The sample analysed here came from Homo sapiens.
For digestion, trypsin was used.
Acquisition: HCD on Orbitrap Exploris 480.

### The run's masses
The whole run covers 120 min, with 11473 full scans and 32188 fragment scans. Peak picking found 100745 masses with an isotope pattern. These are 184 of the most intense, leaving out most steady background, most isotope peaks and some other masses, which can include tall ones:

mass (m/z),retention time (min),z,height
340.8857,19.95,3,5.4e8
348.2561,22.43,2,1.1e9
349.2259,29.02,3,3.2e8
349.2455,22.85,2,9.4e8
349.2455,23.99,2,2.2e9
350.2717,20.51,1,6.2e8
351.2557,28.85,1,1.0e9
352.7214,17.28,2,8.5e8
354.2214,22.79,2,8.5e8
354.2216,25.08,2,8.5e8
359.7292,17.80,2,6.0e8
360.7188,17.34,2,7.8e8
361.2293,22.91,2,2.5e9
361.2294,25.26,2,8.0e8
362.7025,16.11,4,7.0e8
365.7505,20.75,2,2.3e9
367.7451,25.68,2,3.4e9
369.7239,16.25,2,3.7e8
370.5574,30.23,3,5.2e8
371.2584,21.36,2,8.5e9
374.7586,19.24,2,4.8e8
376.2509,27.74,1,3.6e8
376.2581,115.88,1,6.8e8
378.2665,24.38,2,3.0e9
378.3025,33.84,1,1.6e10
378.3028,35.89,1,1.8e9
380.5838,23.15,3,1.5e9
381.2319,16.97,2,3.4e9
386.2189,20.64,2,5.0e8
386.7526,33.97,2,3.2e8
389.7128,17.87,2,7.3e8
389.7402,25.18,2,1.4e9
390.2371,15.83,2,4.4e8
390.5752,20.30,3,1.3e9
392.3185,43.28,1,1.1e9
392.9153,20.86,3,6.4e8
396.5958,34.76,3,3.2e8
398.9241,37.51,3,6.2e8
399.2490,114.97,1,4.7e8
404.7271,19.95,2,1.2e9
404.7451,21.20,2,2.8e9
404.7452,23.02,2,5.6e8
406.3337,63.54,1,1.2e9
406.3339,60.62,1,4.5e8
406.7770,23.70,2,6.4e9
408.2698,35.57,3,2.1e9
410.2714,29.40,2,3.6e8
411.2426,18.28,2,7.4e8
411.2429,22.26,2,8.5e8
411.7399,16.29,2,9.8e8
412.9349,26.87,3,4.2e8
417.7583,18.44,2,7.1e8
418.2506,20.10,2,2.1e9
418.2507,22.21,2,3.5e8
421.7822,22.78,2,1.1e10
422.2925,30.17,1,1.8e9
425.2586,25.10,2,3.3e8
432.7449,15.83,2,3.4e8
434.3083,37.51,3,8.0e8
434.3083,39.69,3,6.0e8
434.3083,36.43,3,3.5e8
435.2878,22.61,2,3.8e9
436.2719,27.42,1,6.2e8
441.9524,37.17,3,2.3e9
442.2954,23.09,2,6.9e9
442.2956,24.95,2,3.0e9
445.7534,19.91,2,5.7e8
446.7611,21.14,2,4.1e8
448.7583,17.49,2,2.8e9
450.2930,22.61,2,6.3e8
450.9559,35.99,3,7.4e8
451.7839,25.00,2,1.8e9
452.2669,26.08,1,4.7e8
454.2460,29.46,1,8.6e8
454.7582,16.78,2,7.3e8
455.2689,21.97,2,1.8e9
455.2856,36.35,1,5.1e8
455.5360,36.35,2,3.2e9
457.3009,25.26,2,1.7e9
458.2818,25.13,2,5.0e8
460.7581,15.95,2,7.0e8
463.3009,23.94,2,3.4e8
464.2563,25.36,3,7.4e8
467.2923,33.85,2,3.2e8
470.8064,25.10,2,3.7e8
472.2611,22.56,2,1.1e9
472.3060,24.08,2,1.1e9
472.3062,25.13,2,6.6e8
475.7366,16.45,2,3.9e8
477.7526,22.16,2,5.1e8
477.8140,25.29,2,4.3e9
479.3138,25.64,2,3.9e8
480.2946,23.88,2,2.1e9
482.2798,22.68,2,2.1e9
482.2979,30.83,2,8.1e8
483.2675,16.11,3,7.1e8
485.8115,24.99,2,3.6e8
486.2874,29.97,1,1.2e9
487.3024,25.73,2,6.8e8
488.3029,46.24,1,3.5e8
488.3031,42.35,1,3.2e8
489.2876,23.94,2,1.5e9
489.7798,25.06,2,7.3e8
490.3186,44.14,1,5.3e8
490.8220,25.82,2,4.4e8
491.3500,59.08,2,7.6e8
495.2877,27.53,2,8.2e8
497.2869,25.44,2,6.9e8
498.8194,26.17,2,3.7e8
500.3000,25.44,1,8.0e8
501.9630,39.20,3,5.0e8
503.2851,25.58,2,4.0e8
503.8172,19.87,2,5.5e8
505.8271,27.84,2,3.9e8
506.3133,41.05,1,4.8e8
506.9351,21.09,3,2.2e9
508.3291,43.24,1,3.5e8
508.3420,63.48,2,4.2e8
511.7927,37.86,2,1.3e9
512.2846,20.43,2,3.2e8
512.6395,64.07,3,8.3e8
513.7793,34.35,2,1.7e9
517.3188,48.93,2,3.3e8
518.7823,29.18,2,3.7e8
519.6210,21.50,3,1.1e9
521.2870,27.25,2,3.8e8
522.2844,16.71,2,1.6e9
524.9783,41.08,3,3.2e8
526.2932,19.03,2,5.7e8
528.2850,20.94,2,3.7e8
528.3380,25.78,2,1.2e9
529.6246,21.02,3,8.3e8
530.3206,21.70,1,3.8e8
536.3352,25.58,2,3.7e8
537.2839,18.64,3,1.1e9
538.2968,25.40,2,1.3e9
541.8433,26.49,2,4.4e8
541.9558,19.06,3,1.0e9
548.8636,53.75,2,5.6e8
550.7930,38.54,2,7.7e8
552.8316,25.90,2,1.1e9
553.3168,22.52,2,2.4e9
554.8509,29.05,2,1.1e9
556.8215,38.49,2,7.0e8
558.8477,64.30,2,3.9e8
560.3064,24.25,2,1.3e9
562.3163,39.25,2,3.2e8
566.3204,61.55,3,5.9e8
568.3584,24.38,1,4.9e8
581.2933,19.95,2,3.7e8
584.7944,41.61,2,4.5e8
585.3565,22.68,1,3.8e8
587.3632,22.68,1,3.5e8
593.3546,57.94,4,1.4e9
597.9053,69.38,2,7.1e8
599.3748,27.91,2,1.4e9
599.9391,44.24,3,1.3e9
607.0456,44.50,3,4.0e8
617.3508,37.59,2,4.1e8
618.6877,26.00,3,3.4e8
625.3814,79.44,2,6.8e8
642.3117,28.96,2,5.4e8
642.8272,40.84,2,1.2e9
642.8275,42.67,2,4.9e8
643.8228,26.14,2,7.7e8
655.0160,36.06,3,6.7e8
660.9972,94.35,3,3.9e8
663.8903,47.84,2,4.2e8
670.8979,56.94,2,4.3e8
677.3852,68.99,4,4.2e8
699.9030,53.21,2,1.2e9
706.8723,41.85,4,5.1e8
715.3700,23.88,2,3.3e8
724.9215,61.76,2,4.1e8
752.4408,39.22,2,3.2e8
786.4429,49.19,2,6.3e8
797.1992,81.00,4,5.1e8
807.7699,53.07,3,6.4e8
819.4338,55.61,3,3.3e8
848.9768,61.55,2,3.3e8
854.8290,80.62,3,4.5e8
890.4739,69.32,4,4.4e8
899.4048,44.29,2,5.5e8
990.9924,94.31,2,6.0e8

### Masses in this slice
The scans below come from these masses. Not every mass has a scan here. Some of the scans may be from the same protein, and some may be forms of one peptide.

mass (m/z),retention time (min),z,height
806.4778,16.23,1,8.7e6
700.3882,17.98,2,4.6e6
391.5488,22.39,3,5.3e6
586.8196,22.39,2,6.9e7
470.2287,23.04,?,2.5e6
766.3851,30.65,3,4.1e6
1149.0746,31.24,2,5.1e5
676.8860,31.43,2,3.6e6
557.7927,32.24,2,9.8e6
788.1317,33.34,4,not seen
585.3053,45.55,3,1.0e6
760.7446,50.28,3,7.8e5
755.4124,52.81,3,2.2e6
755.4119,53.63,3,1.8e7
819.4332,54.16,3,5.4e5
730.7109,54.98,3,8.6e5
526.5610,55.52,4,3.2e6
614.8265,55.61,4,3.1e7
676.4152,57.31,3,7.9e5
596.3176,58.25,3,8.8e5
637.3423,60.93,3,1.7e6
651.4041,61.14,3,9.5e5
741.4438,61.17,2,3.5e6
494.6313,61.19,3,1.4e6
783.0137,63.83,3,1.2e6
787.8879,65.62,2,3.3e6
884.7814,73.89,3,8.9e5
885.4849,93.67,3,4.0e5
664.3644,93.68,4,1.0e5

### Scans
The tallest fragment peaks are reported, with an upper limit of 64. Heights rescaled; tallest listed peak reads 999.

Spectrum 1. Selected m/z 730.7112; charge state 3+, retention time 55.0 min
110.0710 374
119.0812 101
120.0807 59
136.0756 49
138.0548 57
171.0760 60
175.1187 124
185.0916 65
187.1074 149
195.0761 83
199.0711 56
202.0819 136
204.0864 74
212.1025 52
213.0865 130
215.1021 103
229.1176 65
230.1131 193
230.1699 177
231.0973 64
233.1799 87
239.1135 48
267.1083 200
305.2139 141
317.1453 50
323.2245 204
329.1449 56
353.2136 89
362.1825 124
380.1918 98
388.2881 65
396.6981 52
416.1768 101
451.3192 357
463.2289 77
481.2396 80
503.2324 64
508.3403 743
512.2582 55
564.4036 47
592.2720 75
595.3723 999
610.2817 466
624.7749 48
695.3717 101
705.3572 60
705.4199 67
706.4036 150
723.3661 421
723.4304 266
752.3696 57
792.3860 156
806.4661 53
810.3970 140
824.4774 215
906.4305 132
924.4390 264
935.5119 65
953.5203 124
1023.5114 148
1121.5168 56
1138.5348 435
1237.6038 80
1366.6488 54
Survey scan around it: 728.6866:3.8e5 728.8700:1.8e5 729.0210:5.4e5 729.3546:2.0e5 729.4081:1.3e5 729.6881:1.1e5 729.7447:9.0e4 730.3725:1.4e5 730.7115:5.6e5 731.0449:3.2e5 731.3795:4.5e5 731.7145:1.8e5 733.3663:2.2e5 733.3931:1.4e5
Best candidate: HELTEISNVDVETQSGK(+304.21)
Assignment confidence: high
Marked peaks:
mz,ion
451.3192,y1
508.3403,y2
595.3723,y3
723.4304,y4
824.4774,y5
953.5203,y6
267.1083,b2
380.1918,b3
481.2396,b4
610.2817,b5
723.3661,b6
362.1825,b6²⁺
810.3970,b7
924.4390,b8
1023.5114,b9
512.2582,b9²⁺
1138.5348,b10
1237.6038,b11
1366.6488,b12
705.4199,y4-H2O
706.4036,y4-NH3
353.2136,y4-H2O²⁺
806.4661,y5-H2O
935.5119,y6-H2O
463.2289,b4-H2O
592.2720,b5-H2O
705.3572,b6-H2O
792.3860,b7-H2O
396.6981,b7-H2O²⁺
906.4305,b8-H2O
1121.5168,b10-NH3
239.1135,a2
695.3717,a6
187.1074,internal-VD-CO
202.0819,internal-SN
212.1025,internal-TQ-H2O
213.0865,internal-TE-H2O
215.1021,internal-VD
229.1176,internal-VE
230.1131,internal-TQ
231.0973,internal-TE
317.1453,internal-TQS
329.1449,internal-NVD
416.1768,internal-SNVD
110.0710,Imm-H
305.2139,cleaved tag

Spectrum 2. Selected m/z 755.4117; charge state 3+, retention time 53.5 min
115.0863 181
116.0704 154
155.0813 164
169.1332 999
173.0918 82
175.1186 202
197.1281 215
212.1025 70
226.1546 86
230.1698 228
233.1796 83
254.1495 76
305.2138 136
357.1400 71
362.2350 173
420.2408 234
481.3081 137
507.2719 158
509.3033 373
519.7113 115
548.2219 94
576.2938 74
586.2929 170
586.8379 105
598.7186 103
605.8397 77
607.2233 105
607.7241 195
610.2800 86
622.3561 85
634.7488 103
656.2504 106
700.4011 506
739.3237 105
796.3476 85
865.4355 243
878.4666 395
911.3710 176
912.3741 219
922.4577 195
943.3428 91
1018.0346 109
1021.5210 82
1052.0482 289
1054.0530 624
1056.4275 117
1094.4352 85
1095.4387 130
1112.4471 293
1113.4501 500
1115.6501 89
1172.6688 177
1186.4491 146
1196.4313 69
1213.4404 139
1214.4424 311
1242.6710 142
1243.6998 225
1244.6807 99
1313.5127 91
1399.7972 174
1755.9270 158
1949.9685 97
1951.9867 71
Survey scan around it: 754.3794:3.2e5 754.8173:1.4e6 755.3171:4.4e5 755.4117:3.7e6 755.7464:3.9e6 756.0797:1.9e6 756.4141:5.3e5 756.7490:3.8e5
Best candidate: (+304.21)-GFP(+15.99)GADGVAGPK(+304.21)GPAGER
Assignment confidence: medium
Marked peaks:
mz,ion
175.1186,y1
586.2929,y6
1115.6501,y8
1172.6688,y9
586.8379,y9²⁺
1243.6998,y10
1399.7972,y12
700.4011,y12²⁺
1755.9270,y16
878.4666,y16²⁺
362.2350,b1
509.3033,b2
622.3561,b3
865.4355,b6
922.4577,b7
1021.5210,b8
481.3081,a2
357.1400,internal-P(+15.99)GAD
305.2138,cleaved tag

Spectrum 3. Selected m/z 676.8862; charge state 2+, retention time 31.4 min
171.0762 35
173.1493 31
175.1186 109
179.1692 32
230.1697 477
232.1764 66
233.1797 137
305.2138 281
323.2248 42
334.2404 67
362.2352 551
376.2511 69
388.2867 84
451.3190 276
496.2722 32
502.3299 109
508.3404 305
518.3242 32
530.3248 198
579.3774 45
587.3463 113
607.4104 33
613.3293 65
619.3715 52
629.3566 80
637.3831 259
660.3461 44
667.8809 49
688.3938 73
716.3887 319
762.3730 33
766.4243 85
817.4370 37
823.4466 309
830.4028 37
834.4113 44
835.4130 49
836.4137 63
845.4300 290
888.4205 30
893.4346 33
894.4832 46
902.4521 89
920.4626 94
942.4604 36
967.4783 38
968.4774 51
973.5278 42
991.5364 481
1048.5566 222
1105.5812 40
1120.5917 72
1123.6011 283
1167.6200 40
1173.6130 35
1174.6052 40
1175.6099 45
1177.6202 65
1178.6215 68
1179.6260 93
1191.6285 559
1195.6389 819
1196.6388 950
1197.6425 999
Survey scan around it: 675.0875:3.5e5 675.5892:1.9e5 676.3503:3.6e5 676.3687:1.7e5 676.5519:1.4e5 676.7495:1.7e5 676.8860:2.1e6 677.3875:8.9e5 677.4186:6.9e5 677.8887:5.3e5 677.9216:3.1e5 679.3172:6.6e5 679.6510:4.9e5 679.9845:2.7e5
Best candidate: (+304.21)-GPAGEEGK(+304.21)
Assignment confidence: high
Marked peaks:
mz,ion
451.3190,y1
508.3404,y2
637.3831,y3
766.4243,y4
823.4466,y5
894.4832,y6
991.5364,y7
496.2722,y7²⁺
362.2352,b1
530.3248,b3
587.3463,b4
716.3887,b5
845.4300,b6
902.4521,b7
619.3715,y3-H2O
973.5278,y7-H2O
334.2404,a1
502.3299,a3
688.3938,a5
817.4370,a6
667.8809,parent-H2O²⁺
305.2138,cleaved tag

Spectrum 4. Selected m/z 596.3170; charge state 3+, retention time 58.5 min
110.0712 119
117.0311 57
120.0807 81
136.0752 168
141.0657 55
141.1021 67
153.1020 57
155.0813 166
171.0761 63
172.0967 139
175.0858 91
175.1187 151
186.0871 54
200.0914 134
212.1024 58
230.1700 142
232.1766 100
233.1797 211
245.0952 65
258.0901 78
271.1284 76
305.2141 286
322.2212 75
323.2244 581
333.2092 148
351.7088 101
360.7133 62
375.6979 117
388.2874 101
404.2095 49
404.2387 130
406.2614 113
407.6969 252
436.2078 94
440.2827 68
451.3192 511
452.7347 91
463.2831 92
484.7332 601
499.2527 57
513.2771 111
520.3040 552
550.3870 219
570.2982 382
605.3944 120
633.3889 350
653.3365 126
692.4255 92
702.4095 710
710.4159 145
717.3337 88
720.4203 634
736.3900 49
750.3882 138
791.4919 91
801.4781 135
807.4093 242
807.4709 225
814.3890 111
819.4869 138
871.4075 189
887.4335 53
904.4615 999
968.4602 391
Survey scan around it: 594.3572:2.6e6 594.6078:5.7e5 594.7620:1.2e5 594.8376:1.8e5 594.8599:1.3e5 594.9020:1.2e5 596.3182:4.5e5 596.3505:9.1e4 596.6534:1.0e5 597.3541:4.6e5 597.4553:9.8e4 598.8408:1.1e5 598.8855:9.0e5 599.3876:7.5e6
Best candidate: (+304.21)-TGGISVPGPM(+15.99)GPSGPR
Assignment confidence: fairly high
Marked peaks:
mz,ion
175.1187,y1
513.2771,y5
570.2982,y6
717.3337,y7
814.3890,y8
407.6969,y8²⁺
871.4075,y9
436.2078,y9²⁺
968.4602,y10
484.7332,y10²⁺
406.2614,b1
463.2831,b2
520.3040,b3
633.3889,b4
720.4203,b5
819.4869,b6
653.3365,y7-CH4SO
750.3882,y8-CH4SO
375.6979,y8-CH4SO²⁺
807.4093,y9-CH4SO
404.2095,y9-CH4SO²⁺
904.4615,y10-CH4SO
452.7347,y10-CH4SO²⁺
702.4095,b5-H2O
801.4781,b6-H2O
605.3944,a4
692.4255,a5
791.4919,a6
155.0813,internal-PG
245.0952,internal-PM(+15.99)
305.2141,cleaved tag

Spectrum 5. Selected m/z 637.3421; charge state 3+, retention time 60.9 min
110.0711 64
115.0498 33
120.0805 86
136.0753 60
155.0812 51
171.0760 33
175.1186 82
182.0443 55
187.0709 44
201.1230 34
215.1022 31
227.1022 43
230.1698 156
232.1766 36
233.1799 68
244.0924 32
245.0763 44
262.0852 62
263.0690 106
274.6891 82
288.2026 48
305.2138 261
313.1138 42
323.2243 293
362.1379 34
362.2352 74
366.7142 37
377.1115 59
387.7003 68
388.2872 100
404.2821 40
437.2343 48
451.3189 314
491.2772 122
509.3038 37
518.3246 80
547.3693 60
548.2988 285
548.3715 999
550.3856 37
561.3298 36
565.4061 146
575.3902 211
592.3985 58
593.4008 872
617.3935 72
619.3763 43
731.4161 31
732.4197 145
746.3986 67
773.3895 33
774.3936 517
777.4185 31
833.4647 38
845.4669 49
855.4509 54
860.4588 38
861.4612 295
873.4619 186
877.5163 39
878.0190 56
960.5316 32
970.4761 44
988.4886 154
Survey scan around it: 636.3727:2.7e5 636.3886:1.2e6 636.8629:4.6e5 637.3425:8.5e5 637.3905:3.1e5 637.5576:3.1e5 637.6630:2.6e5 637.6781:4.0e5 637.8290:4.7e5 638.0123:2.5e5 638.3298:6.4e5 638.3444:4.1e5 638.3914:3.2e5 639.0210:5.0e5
Best candidate: (+304.21)-GEGPEVDM(+15.99)NLPK(+304.21)
Assignment confidence: high
Marked peaks:
mz,ion
451.3189,y1
548.3715,y2
274.6891,y2²⁺
362.2352,b1
491.2772,b2
548.2988,b3
774.3936,b5
873.4619,b6
988.4886,b7
855.4509,b6-H2O
970.4761,b7-H2O
746.3986,a5
845.4669,a6
362.1379,internal-VDM(+15.99)
377.1115,internal-DM(+15.99)N
305.2138,cleaved tag

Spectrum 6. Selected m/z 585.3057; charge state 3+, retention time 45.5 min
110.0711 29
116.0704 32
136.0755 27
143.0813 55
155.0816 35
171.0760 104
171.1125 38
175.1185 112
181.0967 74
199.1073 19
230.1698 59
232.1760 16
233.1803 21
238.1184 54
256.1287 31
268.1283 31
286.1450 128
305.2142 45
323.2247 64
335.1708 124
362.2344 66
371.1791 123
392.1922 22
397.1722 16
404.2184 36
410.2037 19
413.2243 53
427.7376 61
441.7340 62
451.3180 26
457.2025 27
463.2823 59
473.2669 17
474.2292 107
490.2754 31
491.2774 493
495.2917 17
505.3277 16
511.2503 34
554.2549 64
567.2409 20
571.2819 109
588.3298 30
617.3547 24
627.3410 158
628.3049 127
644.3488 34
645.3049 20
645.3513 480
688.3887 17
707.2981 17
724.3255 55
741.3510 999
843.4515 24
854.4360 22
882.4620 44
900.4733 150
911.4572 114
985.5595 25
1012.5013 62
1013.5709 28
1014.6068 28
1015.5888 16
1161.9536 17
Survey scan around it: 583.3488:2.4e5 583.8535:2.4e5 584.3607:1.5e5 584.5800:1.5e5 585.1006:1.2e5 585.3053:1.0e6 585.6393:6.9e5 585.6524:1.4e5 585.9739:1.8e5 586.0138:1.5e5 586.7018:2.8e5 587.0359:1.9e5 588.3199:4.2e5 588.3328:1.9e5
Best candidate: (+304.21)-GEPGPTGLP(+15.99)GPP(+15.99)GER
Assignment confidence: medium
Marked peaks:
mz,ion
175.1185,y1
181.0967,y3²⁺
474.2292,y4
571.2819,y5
286.1450,y5²⁺
628.3049,y6
741.3510,y7
371.1791,y7²⁺
854.4360,y8
911.4572,y9
1012.5013,y10
362.2344,b1
491.2774,b2
588.3298,b3
645.3513,b4
843.4515,b6
900.4733,b7
457.2025,y4-NH3
554.2549,y5-NH3
724.3255,y7-NH3
473.2669,b2-H2O
627.3410,b4-H2O
882.4620,b7-H2O
463.2823,a2
617.3547,a4
143.0813,internal-P(+15.99)G-CO
155.0816,internal-PG
171.0760,internal-P(+15.99)G
171.1125,internal-GL
199.1073,internal-PT
238.1184,internal-GPT-H2O
256.1287,internal-GPT
268.1283,internal-P(+15.99)GP
397.1722,internal-PP(+15.99)GE
410.2037,internal-PGPTG
567.2409,internal-P(+15.99)GPP(+15.99)GE
305.2142,cleaved tag

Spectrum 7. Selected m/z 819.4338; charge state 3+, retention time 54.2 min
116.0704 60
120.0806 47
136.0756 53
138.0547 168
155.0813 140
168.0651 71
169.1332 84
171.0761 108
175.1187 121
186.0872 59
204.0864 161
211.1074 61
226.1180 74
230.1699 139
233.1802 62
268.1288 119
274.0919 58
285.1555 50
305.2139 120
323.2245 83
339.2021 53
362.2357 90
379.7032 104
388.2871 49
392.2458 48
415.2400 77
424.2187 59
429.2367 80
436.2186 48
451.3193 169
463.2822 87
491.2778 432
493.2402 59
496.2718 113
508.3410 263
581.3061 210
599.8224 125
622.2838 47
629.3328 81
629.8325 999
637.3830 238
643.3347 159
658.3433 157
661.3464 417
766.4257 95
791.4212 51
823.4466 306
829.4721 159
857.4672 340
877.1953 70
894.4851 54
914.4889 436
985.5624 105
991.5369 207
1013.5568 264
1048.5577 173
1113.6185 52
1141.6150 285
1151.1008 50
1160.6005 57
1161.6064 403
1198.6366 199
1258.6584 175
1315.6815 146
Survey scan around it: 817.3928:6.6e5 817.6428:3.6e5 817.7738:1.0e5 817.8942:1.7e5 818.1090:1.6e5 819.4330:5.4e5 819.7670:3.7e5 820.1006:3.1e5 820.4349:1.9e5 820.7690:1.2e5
Compared with scan 3, this peptide measures about 1103.52 Da heavier. Recurring here: that scan's y1, y2, y3, y4, y5, y6, y7 and y7²⁺.
Best candidate: (+304.21)-GEP(+15.99)GPVGVQGPP(+15.99)GPAGEEGK(+304.21)
Assignment confidence: medium
Marked peaks:
mz,ion
451.3193,y1
508.3410,y2
637.3830,y3
766.4257,y4
823.4466,y5
894.4851,y6
991.5369,y7
496.2718,y7²⁺
1048.5577,y8
1161.6064,y9
581.3061,y9²⁺
1258.6584,y10
629.8325,y10²⁺
1315.6815,y11
658.3433,y11²⁺
362.2357,b1
491.2778,b2
661.3464,b4
857.4672,b6
914.4889,b7
1013.5568,b8
1141.6150,b9
1198.6366,b10
643.3347,b4-H2O
463.2822,a2
829.4721,a6
985.5624,a8
1113.6185,a9
155.0813,internal-GP
171.0761,internal-P(+15.99)G
186.0872,internal-QG
211.1074,internal-PP(+15.99)
226.1180,internal-GPA
268.1288,internal-P(+15.99)GP
285.1555,internal-GVQ
424.2187,internal-P(+15.99)GPVG
436.2186,internal-PP(+15.99)GPA
493.2402,internal-PP(+15.99)GPAG
305.2139,cleaved tag

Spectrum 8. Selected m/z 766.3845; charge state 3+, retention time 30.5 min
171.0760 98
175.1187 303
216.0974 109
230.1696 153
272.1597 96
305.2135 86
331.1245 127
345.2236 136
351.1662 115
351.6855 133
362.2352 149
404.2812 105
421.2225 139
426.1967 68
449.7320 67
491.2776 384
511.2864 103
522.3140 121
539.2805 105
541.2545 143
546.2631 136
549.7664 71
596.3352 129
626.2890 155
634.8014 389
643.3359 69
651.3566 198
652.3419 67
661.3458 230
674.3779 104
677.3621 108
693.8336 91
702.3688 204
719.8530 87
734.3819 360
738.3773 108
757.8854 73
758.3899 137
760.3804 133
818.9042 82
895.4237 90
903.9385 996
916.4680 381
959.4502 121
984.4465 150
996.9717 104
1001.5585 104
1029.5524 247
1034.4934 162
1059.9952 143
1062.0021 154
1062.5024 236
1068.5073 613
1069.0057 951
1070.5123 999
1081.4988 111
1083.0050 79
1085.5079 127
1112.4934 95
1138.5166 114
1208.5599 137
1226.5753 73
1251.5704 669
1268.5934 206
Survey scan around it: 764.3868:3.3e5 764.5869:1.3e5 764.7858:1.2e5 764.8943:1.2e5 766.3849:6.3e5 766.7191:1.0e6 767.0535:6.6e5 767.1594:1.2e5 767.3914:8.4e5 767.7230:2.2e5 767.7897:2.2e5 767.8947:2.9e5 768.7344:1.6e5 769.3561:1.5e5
Best candidate: (+304.21)-GEP(+15.99)GPTGLP(+15.99)GPP(+15.99)GERGGP(+15.99)GSR
Assignment confidence: medium
Marked peaks:
mz,ion
175.1187,y1
546.2631,y6
702.3688,y7
351.6855,y7²⁺
549.7664,y11²⁺
1268.5934,y13
634.8014,y13²⁺
719.8530,y15²⁺
818.9042,y17²⁺
903.9385,y19²⁺
362.2352,b1
491.2776,b2
661.3458,b4
916.4680,b7
1029.5524,b8
984.4465,y10-NH3
1081.4988,y11-NH3
541.2545,y11-NH3²⁺
1138.5166,y12-NH3
1251.5704,y13-NH3
626.2890,y13-NH3²⁺
895.4237,y19-NH3²⁺
959.4502,y20-H2O²⁺
643.3359,b4-H2O
1001.5585,a8
760.3804,parent-H2O³⁺
171.0760,internal-P(+15.99)G
272.1597,internal-TGL
426.1967,internal-P(+15.99)GPTG
539.2805,internal-P(+15.99)GPTGL
305.2135,cleaved tag

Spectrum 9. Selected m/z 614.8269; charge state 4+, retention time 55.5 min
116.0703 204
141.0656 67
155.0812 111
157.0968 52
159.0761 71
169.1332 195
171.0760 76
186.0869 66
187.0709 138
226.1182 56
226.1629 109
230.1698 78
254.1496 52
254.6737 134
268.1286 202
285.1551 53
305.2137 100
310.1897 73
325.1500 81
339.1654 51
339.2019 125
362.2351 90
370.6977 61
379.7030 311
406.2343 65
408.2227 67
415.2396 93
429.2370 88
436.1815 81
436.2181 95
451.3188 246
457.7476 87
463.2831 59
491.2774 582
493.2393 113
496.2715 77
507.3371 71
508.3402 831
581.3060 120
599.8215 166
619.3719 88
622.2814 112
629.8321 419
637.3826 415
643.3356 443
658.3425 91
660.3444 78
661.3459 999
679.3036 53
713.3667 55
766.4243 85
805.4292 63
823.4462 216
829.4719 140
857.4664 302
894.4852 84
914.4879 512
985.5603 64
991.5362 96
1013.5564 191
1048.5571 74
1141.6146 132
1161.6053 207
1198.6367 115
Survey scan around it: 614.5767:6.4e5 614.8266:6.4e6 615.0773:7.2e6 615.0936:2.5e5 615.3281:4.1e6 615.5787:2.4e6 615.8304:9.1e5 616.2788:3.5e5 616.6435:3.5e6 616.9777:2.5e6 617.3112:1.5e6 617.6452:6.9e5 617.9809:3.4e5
Relative to scan 3, the neutral mass is about 1103.52 Da heavier. Shared peaks include that scan's y1, y2, y3, y4, y5, y6, y7 and y7²⁺.
Best candidate: (+304.21)-GEP(+15.99)GPVGVQGPP(+15.99)GPAGEEGK(+304.21)
Assignment confidence: medium
Marked peaks:
mz,ion
451.3188,y1
226.1629,y1²⁺
508.3402,y2
254.6737,y2²⁺
637.3826,y3
766.4243,y4
823.4462,y5
894.4852,y6
991.5362,y7
496.2715,y7²⁺
1048.5571,y8
1161.6053,y9
581.3060,y9²⁺
629.8321,y10²⁺
658.3425,y11²⁺
362.2351,b1
491.2774,b2
661.3459,b4
857.4664,b6
914.4879,b7
1013.5564,b8
1141.6146,b9
1198.6367,b10
619.3719,y3-H2O
310.1897,y3-H2O²⁺
805.4292,y5-H2O
713.3667,y12-H2O²⁺
643.3356,b4-H2O
463.2831,a2
829.4719,a6
985.5603,a8
155.0812,internal-GP
157.0968,internal-VG
159.0761,internal-GE-CO
171.0760,internal-P(+15.99)G
186.0869,internal-QG
187.0709,internal-GE
226.1182,internal-GPA
254.1496,internal-GPV
268.1286,internal-P(+15.99)GP
285.1551,internal-GVQ
325.1500,internal-GPP(+15.99)G
339.1654,internal-P(+15.99)GPA
436.2181,internal-PP(+15.99)GPA
493.2393,internal-PP(+15.99)GPAG
305.2137,cleaved tag

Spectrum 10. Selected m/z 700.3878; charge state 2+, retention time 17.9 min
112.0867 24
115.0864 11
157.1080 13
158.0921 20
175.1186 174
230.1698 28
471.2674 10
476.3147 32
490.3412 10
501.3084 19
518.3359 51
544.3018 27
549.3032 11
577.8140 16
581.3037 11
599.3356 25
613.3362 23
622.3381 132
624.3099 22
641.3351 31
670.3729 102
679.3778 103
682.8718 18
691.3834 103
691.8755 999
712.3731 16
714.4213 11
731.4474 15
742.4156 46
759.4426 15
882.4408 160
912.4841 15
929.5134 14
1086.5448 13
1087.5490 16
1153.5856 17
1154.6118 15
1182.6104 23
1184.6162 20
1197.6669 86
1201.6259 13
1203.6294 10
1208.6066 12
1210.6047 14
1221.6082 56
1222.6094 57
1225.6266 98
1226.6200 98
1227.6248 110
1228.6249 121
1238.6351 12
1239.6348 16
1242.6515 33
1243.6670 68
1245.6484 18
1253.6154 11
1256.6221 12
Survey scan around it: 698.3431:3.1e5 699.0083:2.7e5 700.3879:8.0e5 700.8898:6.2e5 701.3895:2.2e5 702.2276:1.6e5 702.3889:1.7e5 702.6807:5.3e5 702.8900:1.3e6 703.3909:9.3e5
Best candidate: (+304.21)-GRP(+15.99)GAP(+15.99)GPAGAR
Assignment confidence: medium
Marked peaks:
mz,ion
175.1186,y1
471.2674,y5
641.3351,y7
712.3731,y8
882.4408,y10
518.3359,b2
759.4426,b5
929.5134,b7
549.3032,b9²⁺
1154.6118,b10
577.8140,b10²⁺
613.3362,b11²⁺
157.1080,y1-H2O
158.0921,y1-NH3
624.3099,y7-NH3
501.3084,b2-NH3
742.4156,b5-NH3
912.4841,b7-NH3
490.3412,a2
731.4474,a5
691.3834,parent-H2O²⁺
691.8755,parent-NH3²⁺
112.0867,Imm-R-NH3

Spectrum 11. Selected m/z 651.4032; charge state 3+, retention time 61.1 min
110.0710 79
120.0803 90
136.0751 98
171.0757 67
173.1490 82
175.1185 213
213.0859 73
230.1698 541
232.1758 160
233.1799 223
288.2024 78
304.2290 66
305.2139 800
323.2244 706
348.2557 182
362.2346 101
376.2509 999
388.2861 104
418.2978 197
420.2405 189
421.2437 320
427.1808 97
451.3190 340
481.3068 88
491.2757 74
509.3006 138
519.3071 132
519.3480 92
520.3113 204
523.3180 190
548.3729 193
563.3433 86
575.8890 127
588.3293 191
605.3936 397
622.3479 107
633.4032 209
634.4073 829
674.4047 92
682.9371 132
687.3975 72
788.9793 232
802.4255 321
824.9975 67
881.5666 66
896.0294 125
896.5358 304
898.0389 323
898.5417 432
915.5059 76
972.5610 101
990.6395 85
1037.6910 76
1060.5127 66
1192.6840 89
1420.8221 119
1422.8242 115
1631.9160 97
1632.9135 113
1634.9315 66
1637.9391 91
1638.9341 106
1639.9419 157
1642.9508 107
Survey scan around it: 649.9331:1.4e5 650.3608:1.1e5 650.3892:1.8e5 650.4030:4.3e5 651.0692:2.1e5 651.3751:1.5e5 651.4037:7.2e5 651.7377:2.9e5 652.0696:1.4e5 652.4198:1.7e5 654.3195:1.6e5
Best candidate: (+304.21)-APDVDIK(+304.21)GPK(+304.21)
Assignment confidence: high
Marked peaks:
mz,ion
451.3190,y1
548.3729,y2
605.3936,y3
1037.6910,y4
519.3480,y4²⁺
575.8890,y5²⁺
633.4032,y6²⁺
682.9371,y7²⁺
788.9793,y9²⁺
376.2509,b1
588.3293,b3
687.3975,b4
802.4255,b5
915.5059,b6
674.4047,b7²⁺
348.2557,a1
427.1808,internal-PDVD
972.5610,internal-PDVDIK(+304.21)
305.2139,cleaved tag

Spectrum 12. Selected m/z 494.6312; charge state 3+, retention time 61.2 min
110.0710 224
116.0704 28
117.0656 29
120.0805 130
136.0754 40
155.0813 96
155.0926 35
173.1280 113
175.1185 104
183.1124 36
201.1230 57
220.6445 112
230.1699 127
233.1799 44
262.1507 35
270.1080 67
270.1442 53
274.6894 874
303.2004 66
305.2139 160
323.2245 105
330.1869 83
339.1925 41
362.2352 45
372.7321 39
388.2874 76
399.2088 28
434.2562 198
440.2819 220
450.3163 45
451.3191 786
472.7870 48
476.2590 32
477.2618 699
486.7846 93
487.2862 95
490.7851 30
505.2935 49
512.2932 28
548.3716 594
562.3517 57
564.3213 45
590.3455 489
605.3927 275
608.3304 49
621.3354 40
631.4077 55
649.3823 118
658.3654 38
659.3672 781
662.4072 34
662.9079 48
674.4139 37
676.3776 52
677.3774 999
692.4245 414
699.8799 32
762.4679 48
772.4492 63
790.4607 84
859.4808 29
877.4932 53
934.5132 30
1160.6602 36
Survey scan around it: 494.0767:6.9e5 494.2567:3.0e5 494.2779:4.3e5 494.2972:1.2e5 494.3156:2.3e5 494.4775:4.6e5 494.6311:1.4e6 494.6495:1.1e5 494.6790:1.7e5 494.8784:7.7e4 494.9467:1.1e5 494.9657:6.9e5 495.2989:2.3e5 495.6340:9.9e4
Best candidate: (+304.21)-GDISISGPK(+304.21)
Assignment confidence: high
Marked peaks:
mz,ion
451.3191,y1
548.3716,y2
274.6894,y2²⁺
605.3927,y3
303.2004,y3²⁺
692.4245,y4
362.2352,b1
477.2618,b2
590.3455,b3
677.3774,b4
790.4607,b5
877.4932,b6
934.5132,b7
674.4139,y4-H2O
659.3672,b4-H2O
772.4492,b5-H2O
859.4808,b6-H2O
562.3517,a3
649.3823,a4
762.4679,a5
155.0813,internal-GP
173.1280,internal-IS-CO
183.1124,internal-IS-H2O
201.1230,internal-IS
305.2139,cleaved tag

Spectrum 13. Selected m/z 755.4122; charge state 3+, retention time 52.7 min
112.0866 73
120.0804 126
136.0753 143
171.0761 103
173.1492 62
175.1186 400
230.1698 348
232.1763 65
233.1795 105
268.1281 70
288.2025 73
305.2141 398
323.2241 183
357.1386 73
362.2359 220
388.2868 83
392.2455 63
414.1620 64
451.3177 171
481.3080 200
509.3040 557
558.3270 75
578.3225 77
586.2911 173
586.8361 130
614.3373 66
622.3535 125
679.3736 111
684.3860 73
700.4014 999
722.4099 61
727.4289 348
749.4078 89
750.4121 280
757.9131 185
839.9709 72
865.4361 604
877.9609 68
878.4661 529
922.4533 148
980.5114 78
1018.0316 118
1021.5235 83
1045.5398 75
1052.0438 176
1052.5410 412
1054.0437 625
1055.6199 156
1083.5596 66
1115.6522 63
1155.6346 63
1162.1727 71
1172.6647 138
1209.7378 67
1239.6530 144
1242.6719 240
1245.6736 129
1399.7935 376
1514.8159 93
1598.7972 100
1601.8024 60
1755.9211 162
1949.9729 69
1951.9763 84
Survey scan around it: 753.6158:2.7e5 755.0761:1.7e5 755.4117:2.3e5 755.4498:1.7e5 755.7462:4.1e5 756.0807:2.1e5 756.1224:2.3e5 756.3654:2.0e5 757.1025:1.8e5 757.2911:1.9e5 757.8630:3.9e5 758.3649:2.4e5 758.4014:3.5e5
Best candidate: (+304.21)-GFP(+15.99)GADGVAGPK(+304.21)GPAGER
Assignment confidence: medium
Marked peaks:
mz,ion
175.1186,y1
586.2911,y6
1115.6522,y8
558.3270,y8²⁺
1172.6647,y9
586.8361,y9²⁺
1399.7935,y12
700.4014,y12²⁺
1514.8159,y13
757.9131,y13²⁺
1755.9211,y16
878.4661,y16²⁺
362.2359,b1
509.3040,b2
622.3535,b3
679.3736,b4
750.4121,b5
865.4361,b6
922.4533,b7
1021.5235,b8
839.9709,b12²⁺
1155.6346,y9-NH3
578.3225,y9-NH3²⁺
481.3080,a2
722.4099,a5
749.4078,parent-H2O³⁺
171.0761,internal-P(+15.99)G
357.1386,internal-P(+15.99)GAD
414.1620,internal-P(+15.99)GADG
112.0866,Imm-R-NH3
120.0804,Imm-F
305.2141,cleaved tag

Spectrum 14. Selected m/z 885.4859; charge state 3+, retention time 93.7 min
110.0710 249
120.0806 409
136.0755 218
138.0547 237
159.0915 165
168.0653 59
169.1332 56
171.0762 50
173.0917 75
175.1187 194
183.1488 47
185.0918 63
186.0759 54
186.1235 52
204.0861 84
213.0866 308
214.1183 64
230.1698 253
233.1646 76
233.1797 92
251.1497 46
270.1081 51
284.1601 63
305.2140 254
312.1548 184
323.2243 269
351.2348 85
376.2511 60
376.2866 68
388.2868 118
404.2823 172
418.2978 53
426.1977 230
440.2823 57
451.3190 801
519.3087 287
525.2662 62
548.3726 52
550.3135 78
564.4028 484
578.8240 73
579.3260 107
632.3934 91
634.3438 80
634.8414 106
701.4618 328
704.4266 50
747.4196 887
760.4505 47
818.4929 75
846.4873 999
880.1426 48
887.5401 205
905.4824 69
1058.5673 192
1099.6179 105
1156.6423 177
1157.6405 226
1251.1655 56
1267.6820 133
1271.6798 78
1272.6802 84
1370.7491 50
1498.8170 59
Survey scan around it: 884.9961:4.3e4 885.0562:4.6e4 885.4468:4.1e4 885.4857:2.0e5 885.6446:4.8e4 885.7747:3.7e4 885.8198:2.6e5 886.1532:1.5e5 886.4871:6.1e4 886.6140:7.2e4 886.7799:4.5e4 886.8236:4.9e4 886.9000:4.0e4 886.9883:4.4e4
Best candidate: (+304.21)-VDIDVPDVNVQGPDWHLK(+304.21)
Assignment confidence: high
Marked peaks:
mz,ion
451.3190,y1
564.4028,y2
701.4618,y3
351.2348,y3²⁺
887.5401,y4
1099.6179,y6
550.3135,y6²⁺
1156.6423,y7
578.8240,y7²⁺
404.2823,b1
519.3087,b2
632.3934,b3
747.4196,b4
846.4873,b5
1058.5673,b7
1157.6405,b8
1271.6798,b9
1370.7491,b10
1498.8170,b11
1267.6820,y8-NH3
634.3438,y8-NH3²⁺
376.2866,a1
818.4929,a5
185.0918,internal-PD-CO
186.1235,internal-VN-CO
213.0866,internal-PD
214.1183,internal-VN
251.1497,internal-HL
270.1081,internal-GPD
312.1548,internal-DVP
426.1977,internal-PDVN
525.2662,internal-PDVNV
110.0710,Imm-H
159.0915,Imm-W
305.2140,cleaved tag
634.8414,y8-NH3²⁺ isotope
1272.6802,b9 isotope

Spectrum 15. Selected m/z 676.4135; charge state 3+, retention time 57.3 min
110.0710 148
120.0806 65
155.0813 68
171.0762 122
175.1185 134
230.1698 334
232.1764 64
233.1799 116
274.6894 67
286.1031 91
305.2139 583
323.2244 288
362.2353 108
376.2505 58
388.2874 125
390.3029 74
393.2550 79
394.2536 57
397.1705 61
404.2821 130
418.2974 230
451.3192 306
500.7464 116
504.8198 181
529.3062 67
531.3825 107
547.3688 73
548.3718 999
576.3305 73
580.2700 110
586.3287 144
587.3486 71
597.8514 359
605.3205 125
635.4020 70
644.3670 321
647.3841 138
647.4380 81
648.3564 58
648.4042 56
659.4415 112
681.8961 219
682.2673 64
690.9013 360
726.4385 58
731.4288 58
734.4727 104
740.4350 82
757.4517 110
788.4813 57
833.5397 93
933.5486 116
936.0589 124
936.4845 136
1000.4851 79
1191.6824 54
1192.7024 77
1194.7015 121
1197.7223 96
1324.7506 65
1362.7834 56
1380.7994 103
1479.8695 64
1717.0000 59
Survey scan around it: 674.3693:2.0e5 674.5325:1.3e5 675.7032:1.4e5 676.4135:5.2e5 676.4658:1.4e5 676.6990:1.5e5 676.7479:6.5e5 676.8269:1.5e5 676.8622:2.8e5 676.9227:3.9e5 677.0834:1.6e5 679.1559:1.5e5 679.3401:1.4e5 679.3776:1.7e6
Best candidate: (+304.21)-VK(+304.21)GDADVSVPK(+304.21)
Assignment confidence: high
Marked peaks:
mz,ion
451.3192,y1
548.3718,y2
274.6894,y2²⁺
647.4380,y3
734.4727,y4
833.5397,y5
404.2821,b1
504.8198,b4²⁺
1194.7015,b6
597.8514,b6²⁺
647.3841,b7²⁺
1380.7994,b8
690.9013,b8²⁺
1479.8695,b9
740.4350,b9²⁺
1362.7834,b8-H2O
681.8961,b8-H2O²⁺
731.4288,b9-H2O²⁺
305.2139,cleaved tag

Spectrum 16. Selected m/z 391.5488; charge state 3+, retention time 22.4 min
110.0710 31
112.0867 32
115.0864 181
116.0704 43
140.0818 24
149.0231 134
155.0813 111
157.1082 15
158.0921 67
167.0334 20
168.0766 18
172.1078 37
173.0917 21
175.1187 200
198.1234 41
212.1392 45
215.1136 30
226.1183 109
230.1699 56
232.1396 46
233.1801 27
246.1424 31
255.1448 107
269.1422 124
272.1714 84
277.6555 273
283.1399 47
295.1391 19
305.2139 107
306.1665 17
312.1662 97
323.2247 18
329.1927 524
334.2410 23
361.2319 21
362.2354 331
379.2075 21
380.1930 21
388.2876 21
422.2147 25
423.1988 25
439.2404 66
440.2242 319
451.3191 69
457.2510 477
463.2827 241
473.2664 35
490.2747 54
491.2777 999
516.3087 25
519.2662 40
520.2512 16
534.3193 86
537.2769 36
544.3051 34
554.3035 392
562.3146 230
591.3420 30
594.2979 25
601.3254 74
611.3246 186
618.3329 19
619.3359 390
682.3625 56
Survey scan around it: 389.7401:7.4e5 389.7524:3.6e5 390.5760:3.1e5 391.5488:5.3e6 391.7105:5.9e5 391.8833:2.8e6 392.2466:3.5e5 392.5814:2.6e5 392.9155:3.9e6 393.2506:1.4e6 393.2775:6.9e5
Best candidate: (+304.21)-GEAGPQGPR
Assignment confidence: high
Marked peaks:
mz,ion
175.1187,y1
272.1714,y2
329.1927,y3
457.2510,y4
554.3035,y5
277.6555,y5²⁺
611.3246,y6
306.1665,y6²⁺
682.3625,y7
362.2354,b1
491.2777,b2
562.3146,b3
619.3359,b4
157.1082,y1-H2O
158.0921,y1-NH3
255.1448,y2-NH3
312.1662,y3-NH3
439.2404,y4-H2O
440.2242,y4-NH3
537.2769,y5-NH3
269.1422,y5-NH3²⁺
594.2979,y6-NH3
473.2664,b2-H2O
544.3051,b3-H2O
601.3254,b4-H2O
334.2410,a1
463.2827,a2
534.3193,a3
591.3420,a4
155.0813,internal-GP
198.1234,internal-PQ-CO
226.1183,internal-PQ
283.1399,internal-GPQ
380.1930,internal-PQGP
112.0867,Imm-R-NH3
305.2139,cleaved tag

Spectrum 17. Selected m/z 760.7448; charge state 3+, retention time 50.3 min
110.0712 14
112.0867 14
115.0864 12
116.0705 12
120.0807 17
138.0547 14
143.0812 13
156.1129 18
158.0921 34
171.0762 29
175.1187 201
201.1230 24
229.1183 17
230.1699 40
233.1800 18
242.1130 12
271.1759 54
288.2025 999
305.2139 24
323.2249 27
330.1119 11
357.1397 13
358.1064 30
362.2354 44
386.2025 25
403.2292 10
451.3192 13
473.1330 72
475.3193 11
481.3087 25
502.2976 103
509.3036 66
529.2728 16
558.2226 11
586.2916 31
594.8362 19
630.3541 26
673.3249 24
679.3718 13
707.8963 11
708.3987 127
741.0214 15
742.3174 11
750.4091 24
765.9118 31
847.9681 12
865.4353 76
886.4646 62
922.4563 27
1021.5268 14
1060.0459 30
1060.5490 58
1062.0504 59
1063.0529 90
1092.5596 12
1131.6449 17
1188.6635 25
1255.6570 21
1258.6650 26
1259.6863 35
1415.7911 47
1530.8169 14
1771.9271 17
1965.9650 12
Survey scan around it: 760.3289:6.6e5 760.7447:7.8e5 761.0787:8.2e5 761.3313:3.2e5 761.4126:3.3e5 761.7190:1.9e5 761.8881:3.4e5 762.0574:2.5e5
Best candidate: (+304.21)-GFP(+15.99)GADGVAGP(+15.99)K(+304.21)GPAGER
Assignment confidence: medium
Marked peaks:
mz,ion
175.1187,y1
529.2728,y5
586.2916,y6
1131.6449,y8
1188.6635,y9
594.8362,y9²⁺
630.3541,y10²⁺
1415.7911,y12
708.3987,y12²⁺
1530.8169,y13
765.9118,y13²⁺
1771.9271,y16
886.4646,y16²⁺
362.2354,b1
509.3036,b2
679.3718,b4
750.4091,b5
865.4353,b6
922.4563,b7
1021.5268,b8
1092.5596,b9
847.9681,b12²⁺
158.0921,y1-NH3
481.3087,a2
242.1130,internal-P(+15.99)GA
357.1397,internal-P(+15.99)GAD
112.0867,Imm-R-NH3
120.0807,Imm-F
305.2139,cleaved tag

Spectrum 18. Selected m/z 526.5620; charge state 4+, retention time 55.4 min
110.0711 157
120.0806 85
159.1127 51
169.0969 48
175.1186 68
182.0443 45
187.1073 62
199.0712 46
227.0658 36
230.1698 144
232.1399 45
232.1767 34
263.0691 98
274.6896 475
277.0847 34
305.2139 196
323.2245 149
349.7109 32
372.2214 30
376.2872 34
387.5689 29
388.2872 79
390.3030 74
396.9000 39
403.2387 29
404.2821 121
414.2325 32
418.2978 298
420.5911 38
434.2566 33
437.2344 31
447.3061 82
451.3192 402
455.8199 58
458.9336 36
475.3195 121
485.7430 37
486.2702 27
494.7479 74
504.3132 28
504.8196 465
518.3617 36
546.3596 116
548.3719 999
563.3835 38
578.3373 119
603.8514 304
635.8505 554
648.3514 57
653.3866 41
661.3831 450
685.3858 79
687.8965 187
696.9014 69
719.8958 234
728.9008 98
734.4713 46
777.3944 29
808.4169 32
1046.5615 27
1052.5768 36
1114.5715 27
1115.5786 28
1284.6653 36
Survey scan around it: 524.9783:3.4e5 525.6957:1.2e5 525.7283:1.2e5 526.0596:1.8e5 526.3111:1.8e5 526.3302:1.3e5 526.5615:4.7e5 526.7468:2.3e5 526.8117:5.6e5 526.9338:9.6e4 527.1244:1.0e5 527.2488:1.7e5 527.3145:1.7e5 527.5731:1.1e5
Best candidate: (+304.21)-VK(+304.21)GDM(+15.99)DVSVPK(+304.21)
Assignment confidence: high
Marked peaks:
mz,ion
451.3192,y1
548.3719,y2
274.6896,y2²⁺
734.4713,y4
404.2821,b1
447.3061,b3²⁺
504.8196,b4²⁺
578.3373,b5²⁺
635.8505,b6²⁺
685.3858,b7²⁺
728.9008,b8²⁺
719.8958,b8-H2O²⁺
376.2872,a1
159.1127,internal-VS-CO
169.0969,internal-VS-H2O
187.1073,internal-VS
263.0691,internal-DM(+15.99)
305.2139,cleaved tag

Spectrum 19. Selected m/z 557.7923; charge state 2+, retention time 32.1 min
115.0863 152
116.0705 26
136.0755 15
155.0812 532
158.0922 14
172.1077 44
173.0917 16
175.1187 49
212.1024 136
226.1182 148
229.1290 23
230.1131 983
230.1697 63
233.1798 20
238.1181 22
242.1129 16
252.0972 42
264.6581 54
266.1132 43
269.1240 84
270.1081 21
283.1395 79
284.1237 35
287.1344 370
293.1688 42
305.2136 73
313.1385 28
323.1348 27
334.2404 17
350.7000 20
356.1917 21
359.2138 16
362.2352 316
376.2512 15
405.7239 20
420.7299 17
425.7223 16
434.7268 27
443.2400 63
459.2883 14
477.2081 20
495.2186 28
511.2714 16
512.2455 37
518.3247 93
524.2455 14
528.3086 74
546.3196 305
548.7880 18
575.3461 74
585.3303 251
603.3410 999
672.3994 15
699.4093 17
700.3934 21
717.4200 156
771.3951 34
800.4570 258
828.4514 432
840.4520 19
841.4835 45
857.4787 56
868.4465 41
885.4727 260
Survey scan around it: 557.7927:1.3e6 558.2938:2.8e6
Best candidate: (+304.21)-GPSGPQGPGG
Assignment confidence: high
Marked peaks:
mz,ion
230.1131,y3
287.1344,y4
512.2455,y6
362.2352,b1
459.2883,b2
546.3196,b3
603.3410,b4
700.3934,b5
828.4514,b6
885.4727,b7
212.1024,y3-H2O
269.1240,y4-H2O
495.2186,y6-NH3
528.3086,b3-H2O
585.3303,b4-H2O
868.4465,b7-NH3
334.2404,a1
518.3247,a3
575.3461,a4
672.3994,a5
800.4570,a6
857.4787,a7
548.7880,parent-H2O²⁺
155.0812,internal-GP
226.1182,internal-PQ
242.1129,internal-PSG
283.1395,internal-GPQ
524.2455,internal-PSGPQG
305.2136,cleaved tag

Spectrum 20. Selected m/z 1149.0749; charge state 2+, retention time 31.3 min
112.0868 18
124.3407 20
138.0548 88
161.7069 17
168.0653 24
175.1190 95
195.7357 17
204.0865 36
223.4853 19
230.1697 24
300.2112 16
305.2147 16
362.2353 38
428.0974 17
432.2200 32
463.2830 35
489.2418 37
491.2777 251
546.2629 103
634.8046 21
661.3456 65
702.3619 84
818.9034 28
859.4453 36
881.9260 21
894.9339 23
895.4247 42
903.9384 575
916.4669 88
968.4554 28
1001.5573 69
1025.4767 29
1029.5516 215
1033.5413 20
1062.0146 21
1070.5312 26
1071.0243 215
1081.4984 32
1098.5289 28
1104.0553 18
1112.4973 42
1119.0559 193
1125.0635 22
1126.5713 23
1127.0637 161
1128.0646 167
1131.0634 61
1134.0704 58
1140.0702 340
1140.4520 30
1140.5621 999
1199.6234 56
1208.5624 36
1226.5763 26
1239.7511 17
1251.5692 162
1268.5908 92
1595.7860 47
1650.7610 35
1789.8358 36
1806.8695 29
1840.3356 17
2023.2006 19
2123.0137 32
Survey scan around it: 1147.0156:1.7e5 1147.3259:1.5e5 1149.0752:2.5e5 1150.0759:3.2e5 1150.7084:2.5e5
Best candidate: (+304.21)-GEP(+15.99)GPTGLP(+15.99)GPP(+15.99)GERGGP(+15.99)GSR
Assignment confidence: medium
Marked peaks:
mz,ion
175.1190,y1
432.2200,y4
489.2418,y5
546.2629,y6
702.3619,y7
1098.5289,y11
1268.5908,y13
634.8046,y13²⁺
818.9034,y17²⁺
1806.8695,y19
903.9384,y19²⁺
968.4554,y20²⁺
362.2353,b1
491.2777,b2
661.3456,b4
859.4453,b6
916.4669,b7
1029.5516,b8
1199.6234,b10
1595.7860,b14
2123.0137,b20
1062.0146,b20²⁺
1081.4984,y11-NH3
1251.5692,y13-NH3
1789.8358,y19-NH3
894.9339,y19-H2O²⁺
895.4247,y19-NH3²⁺
463.2830,a2
1001.5573,a8
1140.0702,parent-H2O²⁺
1140.5621,parent-NH3²⁺
112.0868,Imm-R-NH3
305.2147,cleaved tag

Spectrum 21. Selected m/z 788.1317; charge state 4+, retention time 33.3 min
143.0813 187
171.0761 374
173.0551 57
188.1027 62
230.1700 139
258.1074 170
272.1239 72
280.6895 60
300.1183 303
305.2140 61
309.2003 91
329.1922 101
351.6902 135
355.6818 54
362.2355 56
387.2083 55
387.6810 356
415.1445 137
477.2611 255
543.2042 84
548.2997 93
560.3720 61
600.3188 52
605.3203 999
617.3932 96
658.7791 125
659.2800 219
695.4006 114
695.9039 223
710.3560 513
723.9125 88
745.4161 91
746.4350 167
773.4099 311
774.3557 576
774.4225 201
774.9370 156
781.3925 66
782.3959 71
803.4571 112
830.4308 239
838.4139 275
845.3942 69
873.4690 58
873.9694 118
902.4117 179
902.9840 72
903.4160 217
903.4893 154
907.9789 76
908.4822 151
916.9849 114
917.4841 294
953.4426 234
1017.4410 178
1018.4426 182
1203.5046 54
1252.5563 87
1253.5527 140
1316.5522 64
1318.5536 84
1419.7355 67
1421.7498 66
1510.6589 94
Best candidate: not identified

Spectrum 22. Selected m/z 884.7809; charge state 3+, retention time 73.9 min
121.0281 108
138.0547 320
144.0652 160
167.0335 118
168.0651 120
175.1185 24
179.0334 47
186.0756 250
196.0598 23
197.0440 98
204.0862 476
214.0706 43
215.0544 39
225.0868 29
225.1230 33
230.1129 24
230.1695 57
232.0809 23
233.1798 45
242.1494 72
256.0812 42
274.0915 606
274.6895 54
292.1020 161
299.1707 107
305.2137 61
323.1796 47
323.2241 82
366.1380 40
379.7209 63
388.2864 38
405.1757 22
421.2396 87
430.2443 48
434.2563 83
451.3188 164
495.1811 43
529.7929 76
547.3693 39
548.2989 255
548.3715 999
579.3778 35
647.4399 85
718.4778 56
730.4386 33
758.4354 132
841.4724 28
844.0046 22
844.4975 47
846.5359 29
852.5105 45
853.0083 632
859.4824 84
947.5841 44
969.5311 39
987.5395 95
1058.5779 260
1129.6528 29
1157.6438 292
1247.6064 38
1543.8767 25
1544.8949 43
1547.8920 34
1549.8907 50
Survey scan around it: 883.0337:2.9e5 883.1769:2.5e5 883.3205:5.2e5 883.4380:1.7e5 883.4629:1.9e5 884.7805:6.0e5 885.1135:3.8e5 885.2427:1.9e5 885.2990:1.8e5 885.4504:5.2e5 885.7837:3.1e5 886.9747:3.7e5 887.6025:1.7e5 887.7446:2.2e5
Best candidate: (+304.21)-ENPLT(+947.32)QAVPK(+304.21)
Assignment confidence: fairly high
Marked peaks:
mz,ion
451.3188,y1
548.3715,y2
274.6895,y2²⁺
647.4399,y3
718.4778,y4
846.5359,y5
947.5841,y6
434.2563,b1
548.2989,b2
758.4354,b4
859.4824,b5
987.5395,b6
1058.5779,b7
1157.6438,b8
841.4724,b5-H2O
969.5311,b6-H2O
730.4386,a4
1129.6528,a8
138.0547,HexNAc fragment
144.0652,HexNAc fragment
168.0651,HexNAc-2H2O
186.0756,HexNAc-H2O
204.0862,HexNAc
274.0915,NeuAc-H2O
292.1020,NeuAc
366.1380,HexHexNAc
853.0083,Y0²⁺
230.1129,internal-TQ
299.1707,internal-QAV
305.2137,cleaved tag

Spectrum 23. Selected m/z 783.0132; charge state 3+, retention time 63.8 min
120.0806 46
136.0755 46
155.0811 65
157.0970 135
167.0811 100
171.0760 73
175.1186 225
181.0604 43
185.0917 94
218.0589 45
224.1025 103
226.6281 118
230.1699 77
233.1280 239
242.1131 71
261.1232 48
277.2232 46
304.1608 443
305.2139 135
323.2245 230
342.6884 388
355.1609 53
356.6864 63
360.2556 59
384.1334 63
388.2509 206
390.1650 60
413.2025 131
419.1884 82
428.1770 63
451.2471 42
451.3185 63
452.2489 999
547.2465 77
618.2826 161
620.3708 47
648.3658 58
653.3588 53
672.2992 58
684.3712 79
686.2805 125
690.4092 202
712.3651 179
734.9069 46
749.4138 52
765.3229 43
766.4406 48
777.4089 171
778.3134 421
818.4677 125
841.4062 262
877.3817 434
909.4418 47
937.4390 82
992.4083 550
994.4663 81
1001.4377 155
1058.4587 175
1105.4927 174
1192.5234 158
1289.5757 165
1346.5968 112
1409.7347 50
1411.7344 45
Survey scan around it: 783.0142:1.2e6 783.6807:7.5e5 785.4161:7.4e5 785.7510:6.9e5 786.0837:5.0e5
Best candidate: (+304.21)-M(+15.99)PYEC(+57.02)GPSLDVC(+57.02)AQDER
Assignment confidence: high
Marked peaks:
mz,ion
175.1186,y1
304.1608,y2
419.1884,y3
547.2465,y4
618.2826,y5
778.3134,y6
877.3817,y7
992.4083,y8
1105.4927,y9
1192.5234,y10
1289.5757,y11
1346.5968,y12
452.2489,b1
712.3651,b3
841.4062,b4
1001.4377,b5
1058.4587,b6
648.3658,b3-CH4SO
777.4089,b4-CH4SO
937.4390,b5-CH4SO
994.4663,b6-CH4SO
684.3712,a3
155.0811,internal-GP
157.0970,internal-PS-CO
167.0811,internal-PS-H2O
185.0917,internal-PS
218.0589,internal-C(+57.02)G
224.1025,internal-GPS-H2O
233.1280,internal-PY-CO
242.1131,internal-GPS
261.1232,internal-PY
390.1650,internal-PYE
413.2025,internal-PSLD
672.2992,internal-PSLDVC(+57.02)
136.0755,Imm-Y
305.2139,cleaved tag

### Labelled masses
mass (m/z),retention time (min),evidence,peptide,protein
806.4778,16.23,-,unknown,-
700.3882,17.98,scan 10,(+304.21)-GRP(+15.99)GAP(+15.99)GPAGAR (uncertain),"COL1A1, if the peptide is right"
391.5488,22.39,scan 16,(+304.21)-GEAGPQGPR,COL1A1
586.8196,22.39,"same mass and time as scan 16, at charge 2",(+304.21)-GEAGPQGPR,COL1A1
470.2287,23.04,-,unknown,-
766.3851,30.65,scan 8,(+304.21)-GEP(+15.99)GPTGLP(+15.99)GPP(+15.99)GERGGP(+15.99)GSR (uncertain),"COL1A1, if the peptide is right"
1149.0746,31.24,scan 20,(+304.21)-GEP(+15.99)GPTGLP(+15.99)GPP(+15.99)GERGGP(+15.99)GSR (uncertain),"COL1A1, if the peptide is right"
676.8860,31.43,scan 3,(+304.21)-GPAGEEGK(+304.21),COL1A1 (or a close relative)
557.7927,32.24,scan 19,(+304.21)-GPSGPQGPGG,COL1A1
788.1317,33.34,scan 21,unknown,-
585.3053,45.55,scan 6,(+304.21)-GEPGPTGLP(+15.99)GPP(+15.99)GER (uncertain),"COL1A1, if the peptide is right"
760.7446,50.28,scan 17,(+304.21)-GFP(+15.99)GADGVAGP(+15.99)K(+304.21)GPAGER (uncertain),"COL1A1, if the peptide is right"
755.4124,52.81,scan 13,(+304.21)-GFP(+15.99)GADGVAGPK(+304.21)GPAGER (uncertain),"COL1A1, if the peptide is right"
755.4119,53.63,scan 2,(+304.21)-GFP(+15.99)GADGVAGPK(+304.21)GPAGER (uncertain),"COL1A1, if the peptide is right"
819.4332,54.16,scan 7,(+304.21)-GEP(+15.99)GPVGVQGPP(+15.99)GPAGEEGK(+304.21) (uncertain),"COL1A1, if the peptide is right"
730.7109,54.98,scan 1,HELTEISNVDVETQSGK(+304.21),AHNAK
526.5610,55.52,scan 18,(+304.21)-VK(+304.21)GDM(+15.99)DVSVPK(+304.21),AHNAK
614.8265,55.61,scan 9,(+304.21)-GEP(+15.99)GPVGVQGPP(+15.99)GPAGEEGK(+304.21) (uncertain),"COL1A1, if the peptide is right"
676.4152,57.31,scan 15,(+304.21)-VK(+304.21)GDADVSVPK(+304.21),AHNAK
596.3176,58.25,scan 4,(+304.21)-TGGISVPGPM(+15.99)GPSGPR,COL1A1
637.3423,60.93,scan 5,(+304.21)-GEGPEVDM(+15.99)NLPK(+304.21),AHNAK
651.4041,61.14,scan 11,(+304.21)-APDVDIK(+304.21)GPK(+304.21),AHNAK
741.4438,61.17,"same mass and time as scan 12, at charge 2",(+304.21)-GDISISGPK(+304.21),AHNAK
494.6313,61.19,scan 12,(+304.21)-GDISISGPK(+304.21),AHNAK
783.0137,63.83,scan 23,(+304.21)-M(+15.99)PYEC(+57.02)GPSLDVC(+57.02)AQDER,C7
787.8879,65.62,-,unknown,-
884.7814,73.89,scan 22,(+304.21)-ENPLT(+947.32)QAVPK(+304.21),C7
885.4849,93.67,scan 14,(+304.21)-VDIDVPDVNVQGPDWHLK(+304.21),AHNAK
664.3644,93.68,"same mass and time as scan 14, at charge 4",(+304.21)-VDIDVPDVNVQGPDWHLK(+304.21),AHNAK

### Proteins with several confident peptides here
- Scans 1, 5, 11, 12, 14, 15 and 18: 7 peptides of Neuroblast differentiation-associated protein AHNAK (AHNAK, Q09666). These scans cover residues 187-203, 655-663, 1482-1491, 1525-1536, 1667-1677, 1869-1879 and 2876-2893 of its 5890 residues.
- Scans 3, 4, 16 and 19: 4 peptides of Collagen alpha-1(I) chain (COL1A1, P02452). These scans cover residues 172-187, 353-361, 416-425 and 461-468 of its 1464 residues. 1 of the peptides could also come from a close relative. Scans 2, 6, 7, 8, 9, 10, 13, 17 and 20 may belong here too.
- Scans 22 and 23: 2 peptides of Complement component C7 (C7, P10643). These scans cover residues 692-701 and 717-733 of its 843 residues.